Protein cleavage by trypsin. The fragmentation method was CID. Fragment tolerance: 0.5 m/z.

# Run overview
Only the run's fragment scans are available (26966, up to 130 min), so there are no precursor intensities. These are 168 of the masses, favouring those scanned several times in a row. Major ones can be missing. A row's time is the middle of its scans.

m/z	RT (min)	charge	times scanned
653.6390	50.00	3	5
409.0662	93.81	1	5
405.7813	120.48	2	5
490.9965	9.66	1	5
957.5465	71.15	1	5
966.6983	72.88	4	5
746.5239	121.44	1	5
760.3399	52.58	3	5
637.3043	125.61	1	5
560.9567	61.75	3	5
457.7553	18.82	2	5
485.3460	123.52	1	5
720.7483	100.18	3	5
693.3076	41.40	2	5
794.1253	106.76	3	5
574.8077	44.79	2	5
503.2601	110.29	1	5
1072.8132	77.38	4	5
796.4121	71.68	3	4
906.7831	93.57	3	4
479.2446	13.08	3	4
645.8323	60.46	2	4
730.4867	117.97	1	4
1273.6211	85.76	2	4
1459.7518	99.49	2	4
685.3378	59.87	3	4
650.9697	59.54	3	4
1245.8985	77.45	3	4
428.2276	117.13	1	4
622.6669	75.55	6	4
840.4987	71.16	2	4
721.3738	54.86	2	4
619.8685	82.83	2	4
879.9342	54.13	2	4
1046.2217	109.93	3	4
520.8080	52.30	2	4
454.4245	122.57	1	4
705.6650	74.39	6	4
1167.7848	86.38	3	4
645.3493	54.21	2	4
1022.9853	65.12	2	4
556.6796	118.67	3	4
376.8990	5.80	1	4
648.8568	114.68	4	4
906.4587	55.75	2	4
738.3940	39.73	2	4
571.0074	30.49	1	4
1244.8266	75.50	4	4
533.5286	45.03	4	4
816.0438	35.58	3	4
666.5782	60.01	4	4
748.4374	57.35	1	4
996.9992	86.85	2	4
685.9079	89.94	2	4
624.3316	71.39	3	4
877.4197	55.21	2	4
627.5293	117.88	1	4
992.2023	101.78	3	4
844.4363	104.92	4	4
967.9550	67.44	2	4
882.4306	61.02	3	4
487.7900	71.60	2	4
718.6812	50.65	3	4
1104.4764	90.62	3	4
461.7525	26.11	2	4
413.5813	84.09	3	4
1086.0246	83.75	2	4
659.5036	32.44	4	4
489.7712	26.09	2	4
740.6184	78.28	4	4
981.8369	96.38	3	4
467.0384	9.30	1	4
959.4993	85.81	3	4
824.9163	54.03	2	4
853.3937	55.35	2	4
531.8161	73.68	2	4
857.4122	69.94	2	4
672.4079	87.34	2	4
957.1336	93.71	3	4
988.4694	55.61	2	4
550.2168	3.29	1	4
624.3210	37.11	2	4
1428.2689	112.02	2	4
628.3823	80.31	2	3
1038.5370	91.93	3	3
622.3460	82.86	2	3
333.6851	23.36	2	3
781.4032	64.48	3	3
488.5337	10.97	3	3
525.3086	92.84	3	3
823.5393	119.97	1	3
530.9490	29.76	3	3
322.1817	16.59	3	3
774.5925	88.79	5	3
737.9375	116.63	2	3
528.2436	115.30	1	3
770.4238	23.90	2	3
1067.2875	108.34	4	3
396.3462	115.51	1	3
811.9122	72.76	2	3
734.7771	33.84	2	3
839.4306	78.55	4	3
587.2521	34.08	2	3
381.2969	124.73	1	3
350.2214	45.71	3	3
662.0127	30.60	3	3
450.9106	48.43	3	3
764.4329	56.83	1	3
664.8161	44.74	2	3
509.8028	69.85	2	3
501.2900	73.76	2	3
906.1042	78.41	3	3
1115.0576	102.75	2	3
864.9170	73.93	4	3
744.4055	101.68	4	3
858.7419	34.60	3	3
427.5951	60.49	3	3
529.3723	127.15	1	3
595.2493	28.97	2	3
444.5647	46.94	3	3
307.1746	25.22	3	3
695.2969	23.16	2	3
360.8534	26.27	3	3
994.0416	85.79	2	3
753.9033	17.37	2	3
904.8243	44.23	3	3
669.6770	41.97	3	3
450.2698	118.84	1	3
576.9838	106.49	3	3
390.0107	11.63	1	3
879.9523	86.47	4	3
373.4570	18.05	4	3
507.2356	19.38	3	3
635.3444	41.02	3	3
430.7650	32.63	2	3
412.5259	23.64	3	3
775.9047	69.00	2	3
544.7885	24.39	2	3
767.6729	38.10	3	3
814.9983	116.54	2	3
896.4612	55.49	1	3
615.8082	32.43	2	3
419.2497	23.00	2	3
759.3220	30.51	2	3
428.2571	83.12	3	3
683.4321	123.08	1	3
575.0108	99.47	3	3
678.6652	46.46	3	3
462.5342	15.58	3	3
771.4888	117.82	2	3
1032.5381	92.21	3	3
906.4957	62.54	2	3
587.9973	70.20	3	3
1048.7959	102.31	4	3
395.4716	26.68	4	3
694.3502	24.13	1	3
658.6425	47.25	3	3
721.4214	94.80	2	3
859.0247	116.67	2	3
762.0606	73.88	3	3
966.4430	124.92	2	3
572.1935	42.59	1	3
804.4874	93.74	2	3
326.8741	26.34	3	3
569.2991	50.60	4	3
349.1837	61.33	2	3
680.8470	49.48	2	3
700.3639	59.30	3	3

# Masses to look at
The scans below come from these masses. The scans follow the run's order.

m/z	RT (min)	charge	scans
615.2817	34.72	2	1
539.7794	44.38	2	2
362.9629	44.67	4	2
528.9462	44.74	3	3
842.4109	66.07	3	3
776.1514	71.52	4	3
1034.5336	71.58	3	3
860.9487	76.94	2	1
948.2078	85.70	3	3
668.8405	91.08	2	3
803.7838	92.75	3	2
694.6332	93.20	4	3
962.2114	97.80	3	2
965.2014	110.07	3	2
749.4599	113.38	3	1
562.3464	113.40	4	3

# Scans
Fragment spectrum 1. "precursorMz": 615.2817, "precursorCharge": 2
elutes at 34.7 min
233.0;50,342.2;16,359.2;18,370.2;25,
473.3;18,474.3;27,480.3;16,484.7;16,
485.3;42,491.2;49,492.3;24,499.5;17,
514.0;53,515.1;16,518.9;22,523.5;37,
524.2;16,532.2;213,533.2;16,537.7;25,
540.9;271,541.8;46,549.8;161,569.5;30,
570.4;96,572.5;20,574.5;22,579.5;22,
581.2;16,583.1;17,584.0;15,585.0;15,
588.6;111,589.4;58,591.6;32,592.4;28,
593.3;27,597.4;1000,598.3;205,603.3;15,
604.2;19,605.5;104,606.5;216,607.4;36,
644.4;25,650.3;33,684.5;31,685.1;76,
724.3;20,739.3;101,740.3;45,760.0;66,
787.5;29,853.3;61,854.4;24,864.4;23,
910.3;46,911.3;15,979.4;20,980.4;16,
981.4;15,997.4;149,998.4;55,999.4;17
Potential peptides: {"DLHNMQNGSTL": "99%"}
Explained peaks: 540.9 = b10-H2O++, 606.5 = precursor-H2O++, 549.8 = b10++, 997.4 = b9, 739.3 = b6, 853.3 = b7, 998.4 = b9 iso1, 233.0 = y2, 491.2 = y5, 910.3 = b8, 740.3 = b6 iso1, 854.4 = b7 iso1, 864.4 = y8, 979.4 = b9-H2O, 911.3 = b8 iso1

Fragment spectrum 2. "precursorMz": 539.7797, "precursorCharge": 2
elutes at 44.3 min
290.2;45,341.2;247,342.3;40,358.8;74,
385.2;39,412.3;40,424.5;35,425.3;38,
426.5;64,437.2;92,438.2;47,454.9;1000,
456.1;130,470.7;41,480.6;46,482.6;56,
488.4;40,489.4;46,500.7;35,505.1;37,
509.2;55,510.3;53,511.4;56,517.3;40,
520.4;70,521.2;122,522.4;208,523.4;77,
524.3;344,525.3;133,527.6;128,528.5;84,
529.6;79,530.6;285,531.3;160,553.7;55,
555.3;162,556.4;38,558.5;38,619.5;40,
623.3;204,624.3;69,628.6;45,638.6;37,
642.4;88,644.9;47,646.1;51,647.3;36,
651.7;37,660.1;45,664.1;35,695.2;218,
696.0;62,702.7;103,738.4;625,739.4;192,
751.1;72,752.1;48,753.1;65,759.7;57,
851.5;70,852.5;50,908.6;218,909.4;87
Potential peptides: {"GIK[+42.0106]DVSFDR": "99%"}
Explained peaks: 454.9 = y7++, 738.4 = y6, 524.3 = y4, 530.6 = precursor-H2O++, 341.2 = b3, 908.6 = y7, 623.3 = y5, 739.4 = y6 iso1, 555.3 = b5, 525.3 = y4 iso1, 456.1 = b4, 437.2 = y3, 642.4 = b6, 909.4 = y7 iso1, 290.2 = y2, 556.4 = b5 iso1

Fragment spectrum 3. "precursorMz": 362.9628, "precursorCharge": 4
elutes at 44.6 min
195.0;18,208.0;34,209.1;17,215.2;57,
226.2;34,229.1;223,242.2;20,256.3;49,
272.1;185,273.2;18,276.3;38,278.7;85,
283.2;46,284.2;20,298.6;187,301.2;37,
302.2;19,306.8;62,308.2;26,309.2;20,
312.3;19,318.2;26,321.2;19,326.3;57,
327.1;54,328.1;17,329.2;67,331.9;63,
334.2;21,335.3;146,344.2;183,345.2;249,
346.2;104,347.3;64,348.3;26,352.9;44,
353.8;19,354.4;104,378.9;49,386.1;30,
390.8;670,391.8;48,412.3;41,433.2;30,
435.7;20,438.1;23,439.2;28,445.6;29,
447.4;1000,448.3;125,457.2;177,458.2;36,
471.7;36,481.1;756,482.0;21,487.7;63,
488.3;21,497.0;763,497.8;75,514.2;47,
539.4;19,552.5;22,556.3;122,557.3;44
Potential peptides: {"SGAIQVLSSFRRK": "99%"}
Explained peaks: 447.4 = y7++, 497.0 = y8++, 390.8 = y6++, 298.6 = y7+++, 457.2 = b5, 335.3 = b7++, 556.3 = b6, 278.7 = b6++, 329.2 = b4, 557.3 = b6 iso1, 458.2 = b5 iso1

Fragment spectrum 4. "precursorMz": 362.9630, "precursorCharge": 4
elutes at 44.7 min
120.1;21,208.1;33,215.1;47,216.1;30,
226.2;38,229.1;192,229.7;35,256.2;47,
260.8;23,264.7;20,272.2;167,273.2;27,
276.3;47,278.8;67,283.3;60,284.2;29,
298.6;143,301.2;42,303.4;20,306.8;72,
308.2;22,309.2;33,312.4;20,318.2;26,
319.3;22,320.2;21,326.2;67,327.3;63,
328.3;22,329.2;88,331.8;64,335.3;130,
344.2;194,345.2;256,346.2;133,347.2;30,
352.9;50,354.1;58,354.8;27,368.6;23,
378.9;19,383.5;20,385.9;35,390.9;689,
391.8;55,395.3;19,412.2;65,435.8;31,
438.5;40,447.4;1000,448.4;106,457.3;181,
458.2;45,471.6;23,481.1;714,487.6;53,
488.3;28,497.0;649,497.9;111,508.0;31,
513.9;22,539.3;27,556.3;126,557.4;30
Same precursor as scan 3 and at about the same time. Shared peaks include that scan's b4, b5, b6, b7++, y6++, y7++, y7+++ and y8++.
Potential peptides: {"SGAIQVLSSFRRK": "99%"}
Explained peaks: 447.4 = y7++, 390.9 = y6++, 497.0 = y8++, 457.3 = b5, 298.6 = y7+++, 335.3 = b7++, 556.3 = b6, 329.2 = b4, 458.2 = b5 iso1, 557.4 = b6 iso1, 120.1 = Imm-F

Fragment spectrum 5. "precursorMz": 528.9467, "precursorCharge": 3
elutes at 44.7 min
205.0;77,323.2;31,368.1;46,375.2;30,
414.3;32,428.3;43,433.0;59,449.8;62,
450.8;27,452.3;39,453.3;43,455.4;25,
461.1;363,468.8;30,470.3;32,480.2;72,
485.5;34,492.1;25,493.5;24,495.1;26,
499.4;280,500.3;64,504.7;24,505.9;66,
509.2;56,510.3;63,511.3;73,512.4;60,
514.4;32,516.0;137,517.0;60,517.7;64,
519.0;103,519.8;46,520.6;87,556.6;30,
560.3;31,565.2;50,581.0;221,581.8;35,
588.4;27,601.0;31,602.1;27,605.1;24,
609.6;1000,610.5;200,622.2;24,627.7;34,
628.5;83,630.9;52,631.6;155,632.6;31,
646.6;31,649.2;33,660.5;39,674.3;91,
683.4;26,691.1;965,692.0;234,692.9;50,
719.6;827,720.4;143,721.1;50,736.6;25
Potential peptides: {"FGYGYVNLKDRPR": "99%"}
Explained peaks: 609.6 = y10++, 691.1 = y11++, 719.6 = y12++, 461.1 = y11+++, 499.4 = y8++, 581.0 = y9++, 205.0 = b2, 368.1 = b3, 428.3 = y3, 588.4 = b5

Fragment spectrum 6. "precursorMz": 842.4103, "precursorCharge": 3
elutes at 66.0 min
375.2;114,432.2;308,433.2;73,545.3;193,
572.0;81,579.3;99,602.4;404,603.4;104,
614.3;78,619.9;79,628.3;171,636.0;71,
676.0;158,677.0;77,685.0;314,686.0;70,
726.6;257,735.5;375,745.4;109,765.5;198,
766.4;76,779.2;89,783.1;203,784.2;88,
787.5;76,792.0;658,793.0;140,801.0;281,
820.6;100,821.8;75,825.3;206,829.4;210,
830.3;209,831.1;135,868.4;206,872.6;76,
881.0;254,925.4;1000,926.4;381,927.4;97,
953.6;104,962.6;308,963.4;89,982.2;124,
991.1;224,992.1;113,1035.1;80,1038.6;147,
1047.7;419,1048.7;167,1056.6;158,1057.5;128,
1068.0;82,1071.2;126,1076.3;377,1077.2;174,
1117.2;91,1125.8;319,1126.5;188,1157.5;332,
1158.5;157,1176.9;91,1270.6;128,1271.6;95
Potential peptides: {"ASVQGEDGRNQILTMGCYGIGVTR": "99%"}
Explained peaks: 925.4 = y9, 792.0 = b15-H2O++, 1047.7 = b20++, 602.4 = y6, 926.4 = y9 iso1, 1076.3 = b21++, 735.5 = b14++, 1157.5 = y11, 1125.8 = b22++, 685.0 = b13++, 432.2 = y4, 962.6 = b18++, 801.0 = b15++, 726.6 = b14-H2O++, 881.0 = b17++, 991.1 = b19++, 829.4 = b16++, 868.4 = y8, 765.5 = y7, 545.3 = y5, 628.3 = b12++, 1056.6 = y10, 676.0 = b13-H2O++, 1158.5 = y11 iso1, 1038.6 = b20-H2O++, 1057.5 = y10 iso1, 1270.6 = y12, 375.2 = y3, 603.4 = y6 iso1, 953.6 = b18-H2O++, 579.3 = y11++, 1271.6 = y12 iso1, 572.0 = b11++, 766.4 = y7 iso1, 433.2 = y4 iso1, 636.0 = y12++

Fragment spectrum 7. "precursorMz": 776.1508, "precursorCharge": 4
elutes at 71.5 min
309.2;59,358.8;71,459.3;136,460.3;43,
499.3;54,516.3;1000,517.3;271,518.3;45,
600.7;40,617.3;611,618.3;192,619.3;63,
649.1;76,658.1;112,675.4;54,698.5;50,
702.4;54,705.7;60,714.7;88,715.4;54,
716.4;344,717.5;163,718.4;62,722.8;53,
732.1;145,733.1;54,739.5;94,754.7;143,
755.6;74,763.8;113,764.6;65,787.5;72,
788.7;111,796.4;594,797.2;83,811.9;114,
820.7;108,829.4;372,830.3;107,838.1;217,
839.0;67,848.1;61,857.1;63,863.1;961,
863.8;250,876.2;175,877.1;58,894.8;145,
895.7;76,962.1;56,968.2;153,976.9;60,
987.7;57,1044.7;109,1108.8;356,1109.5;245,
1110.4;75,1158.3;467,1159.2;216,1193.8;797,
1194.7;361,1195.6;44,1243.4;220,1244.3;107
Potential peptides: {"AEYTPHVDTGDYIIVLNADKVAVTGNK[+42.0106]R": "99%"}
Explained peaks: 516.3 = y4, 863.1 = b24+++, 1193.8 = b22++, 617.3 = y5, 796.4 = b22+++, 1158.3 = b21++, 1108.8 = b20++, 716.4 = y6, 517.3 = y4 iso1, 1243.4 = b23++, 838.1 = b15++, 618.3 = y5 iso1, 717.5 = y6 iso1, 968.2 = y26+++, 732.1 = b13++, 894.8 = b16++, 459.3 = y3, 763.8 = y14++, 658.1 = y12++, 788.7 = b14++, 1044.7 = y19++ or b19++, 820.7 = y15++, 739.5 = b20+++, 714.7 = y13++, 787.5 = y7, 358.8 = y6++, 309.2 = y5++, 675.4 = b12++, 698.5 = y6-H2O, 460.3 = y3 iso1

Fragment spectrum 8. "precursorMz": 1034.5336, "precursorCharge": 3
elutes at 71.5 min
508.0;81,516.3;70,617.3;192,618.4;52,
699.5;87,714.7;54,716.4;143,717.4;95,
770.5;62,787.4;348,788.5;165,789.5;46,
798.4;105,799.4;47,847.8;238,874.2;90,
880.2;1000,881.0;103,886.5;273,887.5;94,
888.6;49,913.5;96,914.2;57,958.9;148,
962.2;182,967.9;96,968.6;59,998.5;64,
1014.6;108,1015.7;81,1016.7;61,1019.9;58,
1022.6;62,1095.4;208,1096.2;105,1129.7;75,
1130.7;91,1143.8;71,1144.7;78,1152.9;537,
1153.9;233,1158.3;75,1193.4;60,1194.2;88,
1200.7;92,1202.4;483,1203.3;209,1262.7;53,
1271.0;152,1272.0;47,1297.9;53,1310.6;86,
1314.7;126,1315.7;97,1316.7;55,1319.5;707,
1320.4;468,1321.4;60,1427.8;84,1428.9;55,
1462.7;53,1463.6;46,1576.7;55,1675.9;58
The same neutral mass as scan 7, in a different charge state and at about the same time. Shared peaks include scan 7's b21++, y4, y5, y6, y7 and y26+++.
Potential peptides: {"AEYTPHVDTGDYIIVLNADKVAVTGNK[+42.0106]R": "99%"}
Explained peaks: 880.2 = y24+++, 1319.5 = y24++, 1152.9 = y21++, 1202.4 = y22++, 787.4 = y7, 886.5 = y8, 847.8 = y23+++, 1095.4 = y20++, 617.3 = y5, 1271.0 = y23++, 958.9 = y17++, 716.4 = y6, 1314.7 = y12, 1014.6 = y9, 798.4 = b7, 1315.7 = y12 iso1, 913.5 = b8 or y25+++, 967.9 = y26+++, 887.5 = y8 iso1, 1200.7 = y11, 1427.8 = y13, 1015.7 = y9 iso1, 508.0 = y9++ or b9++, 1158.3 = b21++, 1129.7 = y10, 516.3 = y4, 1428.9 = y13 iso1, 1462.7 = b13, 618.4 = y5 iso1, 799.4 = b7 iso1, 1463.6 = b13 iso1

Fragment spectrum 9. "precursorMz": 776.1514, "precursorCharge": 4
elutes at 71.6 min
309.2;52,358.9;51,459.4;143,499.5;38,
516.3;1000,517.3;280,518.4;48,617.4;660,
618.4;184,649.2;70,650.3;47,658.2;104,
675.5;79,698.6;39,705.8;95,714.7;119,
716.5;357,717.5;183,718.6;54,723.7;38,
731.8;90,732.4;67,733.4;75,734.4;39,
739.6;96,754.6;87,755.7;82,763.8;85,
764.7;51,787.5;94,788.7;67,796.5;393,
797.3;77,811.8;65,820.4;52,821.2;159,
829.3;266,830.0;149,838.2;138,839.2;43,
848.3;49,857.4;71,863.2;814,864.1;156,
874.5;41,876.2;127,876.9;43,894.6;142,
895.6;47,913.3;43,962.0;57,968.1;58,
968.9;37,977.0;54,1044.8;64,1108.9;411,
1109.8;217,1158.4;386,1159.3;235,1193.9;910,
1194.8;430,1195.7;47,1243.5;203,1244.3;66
The same precursor as scan 7 and at about the same time. Shared peaks include scan 7's y5, y5++, y6, y6++, y7, y12++, y13++ and y15++.
Potential peptides: {"AEYTPHVDTGDYIIVLNADKVAVTGNK[+42.0106]R": "99%"}
Explained peaks: 516.3 = y4, 1193.9 = b22++, 863.2 = b24+++, 617.4 = y5, 1108.9 = b20++, 796.5 = b22+++, 1158.4 = b21++, 716.5 = y6, 517.3 = y4 iso1, 829.3 = b23+++ or b15-H2O++, 1243.5 = b23++, 618.4 = y5 iso1, 717.5 = y6 iso1, 459.4 = y3, 894.6 = b16++, 838.2 = b15++, 714.7 = y13++, 658.2 = y12++, 739.6 = b20+++, 787.5 = y7, 731.8 = b13++, 675.5 = b12++, 820.4 = y15++, 309.2 = y5++, 358.9 = y6++, 913.3 = b8

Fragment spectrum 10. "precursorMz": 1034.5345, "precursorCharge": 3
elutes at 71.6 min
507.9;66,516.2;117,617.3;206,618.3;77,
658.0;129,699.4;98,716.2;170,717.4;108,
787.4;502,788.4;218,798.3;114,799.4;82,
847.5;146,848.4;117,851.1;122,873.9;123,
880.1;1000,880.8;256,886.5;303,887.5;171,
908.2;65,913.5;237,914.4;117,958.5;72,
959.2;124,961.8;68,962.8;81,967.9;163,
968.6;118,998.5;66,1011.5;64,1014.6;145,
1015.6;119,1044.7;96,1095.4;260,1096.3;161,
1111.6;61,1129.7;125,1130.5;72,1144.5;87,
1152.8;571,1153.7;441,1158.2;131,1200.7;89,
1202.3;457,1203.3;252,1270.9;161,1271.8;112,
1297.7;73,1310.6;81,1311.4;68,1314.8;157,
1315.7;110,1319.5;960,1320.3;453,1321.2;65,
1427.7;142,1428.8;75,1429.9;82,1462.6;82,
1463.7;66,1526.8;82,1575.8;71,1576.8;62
The same precursor as scan 8 and at about the same time. The peaks in common include scan 8's y17++, y20++, y21++, y22++, y23++, y24++, y24+++ and y26+++.
Potential peptides: {"AEYTPHVDTGDYIIVLNADKVAVTGNK[+42.0106]R": "99%"}
Explained peaks: 880.1 = y24+++, 1319.5 = y24++, 1152.8 = y21++, 787.4 = y7, 1202.3 = y22++, 886.5 = y8, 1095.4 = y20++, 913.5 = b8, 617.3 = y5, 887.5 = y8 iso1, 716.2 = y6, 967.9 = y26+++, 1270.9 = y23++, 1314.8 = y12, 1014.6 = y9 or b9, 1427.7 = y13, 1158.2 = b21++, 658.0 = y12++, 1129.7 = y10, 516.2 = y4, 914.4 = b8 iso1, 798.3 = b7, 1315.7 = y12 iso1, 699.4 = b6 or y6-NH3, 1044.7 = y19++ or b19++, 1200.7 = y11, 1526.8 = y14, 1462.6 = b13, 618.3 = y5 iso1, 1428.8 = y13 iso1, 1297.7 = y12-NH3, 958.5 = y17++, 1130.5 = y10 iso1, 1575.8 = b14, 1463.7 = b13 iso1, 1576.8 = b14 iso1, 1111.6 = y10-H2O

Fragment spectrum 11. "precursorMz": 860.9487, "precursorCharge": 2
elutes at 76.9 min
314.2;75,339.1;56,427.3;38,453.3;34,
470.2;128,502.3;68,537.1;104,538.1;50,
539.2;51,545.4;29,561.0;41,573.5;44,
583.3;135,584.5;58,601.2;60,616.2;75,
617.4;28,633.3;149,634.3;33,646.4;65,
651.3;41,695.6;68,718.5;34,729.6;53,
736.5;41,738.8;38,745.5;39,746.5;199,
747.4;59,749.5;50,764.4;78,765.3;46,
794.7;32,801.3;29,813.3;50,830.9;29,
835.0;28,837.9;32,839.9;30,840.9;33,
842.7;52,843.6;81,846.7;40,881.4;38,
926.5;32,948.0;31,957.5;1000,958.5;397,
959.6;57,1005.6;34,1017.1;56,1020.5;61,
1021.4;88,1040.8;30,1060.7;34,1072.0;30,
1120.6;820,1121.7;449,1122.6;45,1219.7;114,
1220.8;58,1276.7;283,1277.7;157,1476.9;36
Potential peptides: {"MLSIGVYPDVTLADAR": "99%"}
Explained peaks: 957.5 = y9, 1120.6 = y10, 1121.7 = y10 iso1, 958.5 = y9 iso1, 1276.7 = y12, 746.5 = b7-H2O, 1277.7 = y12 iso1, 583.3 = b6-H2O, 470.2 = y9-H2O++, 1219.7 = y11, 843.6 = b8-H2O or y8-NH3, 764.4 = b7, 314.2 = b3-H2O, 502.3 = b5, 695.6 = y13++, 646.4 = y6, 1220.8 = y11 iso1, 584.5 = b6-H2O iso1, 765.3 = b7 iso1, 573.5 = a6, 736.5 = a7, 561.0 = y10++, 745.5 = y7, 427.3 = b4-H2O, 1476.9 = y14, 545.4 = y5

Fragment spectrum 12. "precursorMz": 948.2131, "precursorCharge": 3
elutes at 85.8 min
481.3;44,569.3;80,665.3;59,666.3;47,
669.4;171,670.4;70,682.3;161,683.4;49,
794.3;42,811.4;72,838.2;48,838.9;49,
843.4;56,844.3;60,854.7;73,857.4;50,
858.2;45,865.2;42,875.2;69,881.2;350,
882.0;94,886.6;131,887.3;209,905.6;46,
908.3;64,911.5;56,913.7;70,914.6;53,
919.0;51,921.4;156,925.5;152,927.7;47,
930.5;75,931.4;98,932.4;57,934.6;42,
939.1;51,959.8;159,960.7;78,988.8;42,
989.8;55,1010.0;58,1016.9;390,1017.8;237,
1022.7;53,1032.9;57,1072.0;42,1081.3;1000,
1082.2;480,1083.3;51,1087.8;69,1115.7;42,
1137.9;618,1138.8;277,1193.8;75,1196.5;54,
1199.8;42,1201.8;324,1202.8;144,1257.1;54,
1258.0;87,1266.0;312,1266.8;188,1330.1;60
Potential peptides: {"AIQQQIENPLAQQILSGELVPGKVIR": "90%"}
Explained peaks: 1081.3 = y20++, 1137.9 = y21++, 1016.9 = y19++, 1201.8 = y22++, 1266.0 = y23++, 669.4 = y6, 682.3 = b6, 959.8 = y18++, 925.5 = b8, 569.3 = b5, 854.7 = y16++, 811.4 = b7, 670.4 = y6 iso1, 665.3 = b6-NH3, 683.4 = b6 iso1, 794.3 = b7-NH3

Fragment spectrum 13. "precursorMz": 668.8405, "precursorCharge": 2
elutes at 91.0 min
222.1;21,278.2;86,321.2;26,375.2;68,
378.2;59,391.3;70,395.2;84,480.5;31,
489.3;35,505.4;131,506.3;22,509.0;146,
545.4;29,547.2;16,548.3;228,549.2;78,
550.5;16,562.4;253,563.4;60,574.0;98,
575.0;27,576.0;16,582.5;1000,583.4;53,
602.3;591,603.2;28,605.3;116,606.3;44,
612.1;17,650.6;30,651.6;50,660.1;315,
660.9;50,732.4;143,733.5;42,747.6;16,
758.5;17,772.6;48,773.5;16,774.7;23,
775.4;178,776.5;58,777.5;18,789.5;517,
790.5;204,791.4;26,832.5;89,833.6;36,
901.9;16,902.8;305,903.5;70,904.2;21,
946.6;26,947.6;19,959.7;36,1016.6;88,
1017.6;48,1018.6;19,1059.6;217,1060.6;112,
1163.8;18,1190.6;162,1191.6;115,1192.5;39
Potential peptides: {"[+42.0106]-MFGK[+42.0106]GGLGNLMK": "99%"}
Explained peaks: 582.5 = y11++, 789.5 = y8, 660.1 = precursor-H2O++, 562.4 = y5, 548.3 = b4, 1059.6 = b10, 790.5 = y8 iso1, 775.4 = b7, 1190.6 = b11, 509.0 = y10++, 732.4 = y7, 505.4 = y4, 605.3 = b5, 1191.6 = b11 iso1, 1060.6 = b10 iso1, 832.5 = b8, 1016.6 = y10, 278.2 = y2, 395.2 = y8++, 549.2 = b4 iso1, 391.3 = y3, 563.4 = y5 iso1, 378.2 = b3, 776.5 = b7 iso1, 1017.6 = y10 iso1, 606.3 = b5 iso1, 733.5 = y7 iso1, 959.7 = y9, 833.6 = b8 iso1, 480.5 = y9++, 545.4 = y5-NH3, 321.2 = b2, 946.6 = b9, 506.3 = y4 iso1, 947.6 = b9 iso1

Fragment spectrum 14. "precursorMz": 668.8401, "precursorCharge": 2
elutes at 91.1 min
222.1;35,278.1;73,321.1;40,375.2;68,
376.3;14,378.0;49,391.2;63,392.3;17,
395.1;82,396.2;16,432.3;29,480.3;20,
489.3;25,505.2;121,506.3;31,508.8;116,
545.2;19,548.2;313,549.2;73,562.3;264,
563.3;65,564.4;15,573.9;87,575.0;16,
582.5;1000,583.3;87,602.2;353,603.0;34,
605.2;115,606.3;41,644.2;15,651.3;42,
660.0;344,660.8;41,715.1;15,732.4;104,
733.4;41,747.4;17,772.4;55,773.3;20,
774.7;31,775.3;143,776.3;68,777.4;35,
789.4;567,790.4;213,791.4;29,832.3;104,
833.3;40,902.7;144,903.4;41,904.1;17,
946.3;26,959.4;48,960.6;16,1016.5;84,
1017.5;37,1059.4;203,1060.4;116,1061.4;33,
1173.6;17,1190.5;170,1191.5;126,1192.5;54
The same precursor as scan 13 and at about the same time. Recurring here: that scan's y7, y8, y8++, y9, y9++, y10, y10++ and y11++.
Potential peptides: {"[+42.0106]-MFGK[+42.0106]GGLGNLMK": "99%"}
Explained peaks: 582.5 = y11++, 789.4 = y8, 660.0 = precursor-H2O++, 548.2 = b4, 562.3 = y5, 790.4 = y8 iso1, 1059.4 = b10, 1190.5 = b11, 775.3 = b7, 1191.5 = b11 iso1, 505.2 = y4, 508.8 = y10++, 1060.4 = b10 iso1, 605.2 = b5, 732.4 = y7, 832.3 = b8, 1016.5 = y10, 395.1 = y8++, 549.2 = b4 iso1, 278.1 = y2, 776.3 = b7 iso1, 563.3 = y5 iso1, 391.2 = y3, 772.4 = y8-NH3, 378.0 = b3, 959.4 = y9, 606.3 = b5 iso1, 733.4 = y7 iso1, 321.1 = b2, 833.3 = b8 iso1, 1017.5 = y10 iso1, 506.3 = y4 iso1, 946.3 = b9, 480.3 = y9++, 773.3 = y8-NH3 iso1, 392.3 = y3 iso1, 960.6 = y9 iso1, 644.2 = b6-H2O

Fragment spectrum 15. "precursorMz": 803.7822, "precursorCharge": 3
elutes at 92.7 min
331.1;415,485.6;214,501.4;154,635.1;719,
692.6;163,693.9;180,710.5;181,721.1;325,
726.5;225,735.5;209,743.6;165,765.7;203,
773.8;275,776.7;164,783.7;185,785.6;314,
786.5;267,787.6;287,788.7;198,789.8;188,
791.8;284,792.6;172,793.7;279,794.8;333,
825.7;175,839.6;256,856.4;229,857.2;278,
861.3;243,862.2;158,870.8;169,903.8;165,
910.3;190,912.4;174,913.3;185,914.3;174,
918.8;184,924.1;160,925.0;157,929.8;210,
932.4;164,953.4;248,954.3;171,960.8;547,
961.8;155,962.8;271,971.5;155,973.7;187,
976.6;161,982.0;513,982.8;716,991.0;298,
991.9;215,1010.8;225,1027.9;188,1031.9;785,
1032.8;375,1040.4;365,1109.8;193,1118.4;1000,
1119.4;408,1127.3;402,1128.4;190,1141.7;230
Potential peptides: {"C[+57.0215]GIVGAIAQRDVAEILLEGLRR": "95%"}
Explained peaks: 1118.4 = b21++, 635.1 = y11++, 331.1 = y2 or b3, 1040.4 = y19++ or b20++, 721.1 = b14++, 1141.7 = b11, 856.4 = y7, 726.5 = y6-NH3, 743.6 = y6, 692.6 = y12++, 501.4 = y4

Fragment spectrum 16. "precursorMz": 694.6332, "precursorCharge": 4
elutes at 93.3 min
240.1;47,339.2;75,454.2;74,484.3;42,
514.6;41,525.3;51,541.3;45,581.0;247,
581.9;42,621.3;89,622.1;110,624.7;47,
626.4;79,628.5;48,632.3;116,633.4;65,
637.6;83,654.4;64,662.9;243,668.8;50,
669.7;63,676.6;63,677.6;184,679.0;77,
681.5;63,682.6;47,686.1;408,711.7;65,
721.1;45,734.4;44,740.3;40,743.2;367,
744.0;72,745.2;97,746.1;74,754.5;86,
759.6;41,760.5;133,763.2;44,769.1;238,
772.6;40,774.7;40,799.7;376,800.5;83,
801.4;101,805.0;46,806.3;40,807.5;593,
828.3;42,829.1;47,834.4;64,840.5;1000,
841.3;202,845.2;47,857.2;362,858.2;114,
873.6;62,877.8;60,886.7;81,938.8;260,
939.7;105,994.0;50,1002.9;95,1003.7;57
Potential peptides: {"EKVDATKQYDINEAIALLKELATAK": "99%"}
Explained peaks: 840.5 = y23+++, 807.5 = y22+++, 686.1 = y13++, 799.7 = y15++, 743.2 = y14++, 857.2 = y16++, 938.8 = y17++, 769.1 = y21+++, 760.5 = y7, 632.3 = y6, 745.2 = y20+++, 1002.9 = y18++, 621.3 = y12++, 754.5 = b7-H2O, 886.7 = b16-H2O++, 339.2 = b3-H2O, 454.2 = b4-H2O, 873.6 = y8, 525.3 = b5-H2O, 240.1 = b2-H2O, 772.6 = b7

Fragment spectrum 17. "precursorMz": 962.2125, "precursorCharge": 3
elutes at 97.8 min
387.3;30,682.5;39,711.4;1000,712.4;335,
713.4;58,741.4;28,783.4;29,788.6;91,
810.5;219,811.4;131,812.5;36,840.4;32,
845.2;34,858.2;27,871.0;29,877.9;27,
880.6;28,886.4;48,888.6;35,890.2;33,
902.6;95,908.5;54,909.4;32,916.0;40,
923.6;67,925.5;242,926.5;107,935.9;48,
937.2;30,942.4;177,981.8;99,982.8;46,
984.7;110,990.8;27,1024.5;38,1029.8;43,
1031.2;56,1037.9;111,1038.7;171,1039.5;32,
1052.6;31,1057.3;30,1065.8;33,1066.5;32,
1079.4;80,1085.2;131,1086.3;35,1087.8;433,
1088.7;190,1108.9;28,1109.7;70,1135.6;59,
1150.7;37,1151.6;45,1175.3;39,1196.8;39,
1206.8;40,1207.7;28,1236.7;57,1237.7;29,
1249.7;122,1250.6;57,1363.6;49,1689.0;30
Compared with scan 12, the neutral mass is about 42.00 Da heavier. The peaks in common include scan 12's b6 and b8. Shifted by that mass: that scan's y6 to 711.4.
Potential peptides: {"AIQQQIENPLAQQILSGELVPGK[+42.0106]VIR": "99%"}
Explained peaks: 711.4 = y6, 1087.8 = b20++, 712.4 = y6 iso1, 925.5 = b8, 810.5 = y7, 1249.7 = b23++, 1037.9 = y19++ or b19++, 926.5 = b8 iso1, 981.8 = b18++, 788.6 = b14++, 1109.7 = y10, 923.6 = y8, 1135.6 = b10, 682.5 = b6, 1196.8 = y11, 888.6 = b16++, 845.2 = b15++, 1052.6 = y9, 387.3 = y3, 1689.0 = b15, 783.4 = a7

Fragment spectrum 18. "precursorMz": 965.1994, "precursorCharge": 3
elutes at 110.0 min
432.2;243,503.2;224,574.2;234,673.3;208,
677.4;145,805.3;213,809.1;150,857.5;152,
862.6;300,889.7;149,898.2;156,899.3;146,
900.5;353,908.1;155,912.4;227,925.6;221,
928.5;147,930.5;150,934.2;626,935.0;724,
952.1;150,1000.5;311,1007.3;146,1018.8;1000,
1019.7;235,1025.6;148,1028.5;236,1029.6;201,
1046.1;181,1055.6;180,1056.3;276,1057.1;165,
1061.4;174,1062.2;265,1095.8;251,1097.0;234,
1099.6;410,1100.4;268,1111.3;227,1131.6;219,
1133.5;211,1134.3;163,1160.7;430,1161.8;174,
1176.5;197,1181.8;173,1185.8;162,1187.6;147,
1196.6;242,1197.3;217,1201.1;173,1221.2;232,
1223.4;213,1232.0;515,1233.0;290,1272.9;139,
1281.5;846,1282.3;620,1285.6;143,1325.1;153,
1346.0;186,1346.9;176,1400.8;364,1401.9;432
Potential peptides: {"KLADSGLNIIAAK[+42.0106]GLTDAAQQVVAAVEGK": "99%"}
Explained peaks: 1281.5 = b26++, 935.0 = y19++, 1232.0 = b25++, 1160.7 = b23++, 1099.6 = y11, 900.5 = y9, 862.6 = b17++, 1100.4 = y11 iso1, 432.2 = y4, 1196.6 = b24++, 1028.5 = y10, 574.2 = y6, 912.4 = b9, 1111.3 = b22++, 503.2 = y5, 673.3 = y7, 1346.0 = b27++, 898.2 = b18++, 1025.6 = b10, 1285.6 = y13

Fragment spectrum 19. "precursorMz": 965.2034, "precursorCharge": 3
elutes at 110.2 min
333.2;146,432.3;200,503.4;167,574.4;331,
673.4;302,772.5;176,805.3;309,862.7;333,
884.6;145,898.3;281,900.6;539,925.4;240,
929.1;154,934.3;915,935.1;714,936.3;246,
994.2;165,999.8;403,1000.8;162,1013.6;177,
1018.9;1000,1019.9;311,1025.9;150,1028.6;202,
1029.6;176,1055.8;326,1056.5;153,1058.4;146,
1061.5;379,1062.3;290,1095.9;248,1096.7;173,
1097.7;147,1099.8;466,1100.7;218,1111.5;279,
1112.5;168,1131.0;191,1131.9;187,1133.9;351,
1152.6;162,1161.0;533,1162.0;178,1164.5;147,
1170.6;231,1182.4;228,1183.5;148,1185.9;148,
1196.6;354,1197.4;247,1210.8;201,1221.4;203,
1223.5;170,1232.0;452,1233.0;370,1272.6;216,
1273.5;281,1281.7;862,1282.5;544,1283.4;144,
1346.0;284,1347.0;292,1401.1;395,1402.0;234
Same precursor as scan 18 and at about the same time. Recurring here: scan 18's b27++, y4, y5, y6, y7, y9, y10 and y11.
Potential peptides: {"KLADSGLNIIAAK[+42.0106]GLTDAAQQVVAAVEGK": "98%"}
Explained peaks: 1281.7 = b26++, 900.6 = y9, 1161.0 = b23++, 1099.8 = y11, 1232.0 = b25++, 1061.5 = b21++, 1196.6 = b24++, 862.7 = b17++, 574.4 = y6, 805.3 = b16++, 673.4 = y7, 1346.0 = b27++, 898.3 = b18++, 1111.5 = b22++, 1170.6 = y12, 1100.7 = y11 iso1, 1028.6 = y10, 432.3 = y4, 772.5 = y8, 503.4 = y5, 333.2 = y3, 884.6 = a9

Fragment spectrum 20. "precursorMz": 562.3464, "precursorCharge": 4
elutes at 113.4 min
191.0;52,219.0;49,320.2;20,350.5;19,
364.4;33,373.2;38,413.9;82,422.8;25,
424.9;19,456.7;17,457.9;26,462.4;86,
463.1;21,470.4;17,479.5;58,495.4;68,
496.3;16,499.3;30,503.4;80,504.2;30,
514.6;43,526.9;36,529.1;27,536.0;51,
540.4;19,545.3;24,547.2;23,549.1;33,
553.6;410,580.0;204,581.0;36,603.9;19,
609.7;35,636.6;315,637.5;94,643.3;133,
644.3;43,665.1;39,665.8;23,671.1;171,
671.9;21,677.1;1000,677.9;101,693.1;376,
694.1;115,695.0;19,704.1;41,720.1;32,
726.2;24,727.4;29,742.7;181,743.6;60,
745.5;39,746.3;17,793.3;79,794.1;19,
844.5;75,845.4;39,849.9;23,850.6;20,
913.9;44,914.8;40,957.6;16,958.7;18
Potential peptides: {"AFTTQLTVLLMLVAKLSRLK": "99%"}
Explained peaks: 677.1 = y18+++, 693.1 = y12++, 636.6 = y11++, 580.0 = y10++, 742.7 = y13++, 671.1 = y18-H2O+++ or y18-NH3+++, 643.3 = y17+++, 462.4 = y12+++, 503.4 = y4, 844.5 = b8-H2O, 191.0 = a2, 219.0 = b2, 745.5 = b7-H2O, 504.2 = y4 iso1, 320.2 = b3, 746.3 = b7-H2O iso1

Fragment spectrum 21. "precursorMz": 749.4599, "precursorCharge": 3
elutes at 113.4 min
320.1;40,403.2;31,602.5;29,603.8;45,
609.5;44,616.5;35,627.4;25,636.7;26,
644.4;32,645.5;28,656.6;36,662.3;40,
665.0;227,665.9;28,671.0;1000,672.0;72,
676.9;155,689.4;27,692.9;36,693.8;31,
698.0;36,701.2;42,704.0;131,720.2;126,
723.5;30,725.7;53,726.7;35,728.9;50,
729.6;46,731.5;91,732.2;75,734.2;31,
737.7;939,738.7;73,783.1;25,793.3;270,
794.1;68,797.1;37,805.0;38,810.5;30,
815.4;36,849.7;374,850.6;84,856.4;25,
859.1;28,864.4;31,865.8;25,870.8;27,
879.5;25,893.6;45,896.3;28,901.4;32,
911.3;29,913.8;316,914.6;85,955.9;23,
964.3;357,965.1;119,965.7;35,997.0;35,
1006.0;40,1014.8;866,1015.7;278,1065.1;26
Potential peptides: {"AFTTQLTVLLMLVAKLSRLK": "99%"}
Explained peaks: 1014.8 = y18++, 849.7 = y15++, 964.3 = y17++, 913.8 = y16++, 793.3 = y14++, 676.9 = y18+++, 720.2 = y19-H2O+++ or y19-NH3+++, 662.3 = b6, 320.1 = b3, 815.4 = y7, 616.5 = y5, 644.4 = b6-H2O, 403.2 = b4-H2O

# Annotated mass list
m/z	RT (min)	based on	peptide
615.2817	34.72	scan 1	DLHNMQNGSTL
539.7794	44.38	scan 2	GIK[+42.0106]DVSFDR
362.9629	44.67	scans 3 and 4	SGAIQVLSSFRRK
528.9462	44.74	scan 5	FGYGYVNLKDRPR
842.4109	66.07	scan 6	ASVQGEDGRNQILTMGCYGIGVTR
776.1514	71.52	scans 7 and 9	AEYTPHVDTGDYIIVLNADKVAVTGNK[+42.0106]R
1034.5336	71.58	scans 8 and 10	AEYTPHVDTGDYIIVLNADKVAVTGNK[+42.0106]R
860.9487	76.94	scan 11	MLSIGVYPDVTLADAR
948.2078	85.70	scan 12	AIQQQIENPLAQQILSGELVPGKVIR
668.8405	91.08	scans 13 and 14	[+42.0106]-MFGK[+42.0106]GGLGNLMK
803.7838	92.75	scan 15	C[+57.0215]GIVGAIAQRDVAEILLEGLRR
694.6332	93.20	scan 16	EKVDATKQYDINEAIALLKELATAK
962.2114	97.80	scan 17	AIQQQIENPLAQQILSGELVPGK[+42.0106]VIR
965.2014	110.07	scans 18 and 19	KLADSGLNIIAAK[+42.0106]GLTDAAQQVVAAVEGK
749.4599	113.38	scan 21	AFTTQLTVLLMLVAKLSRLK
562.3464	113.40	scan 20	AFTTQLTVLLMLVAKLSRLK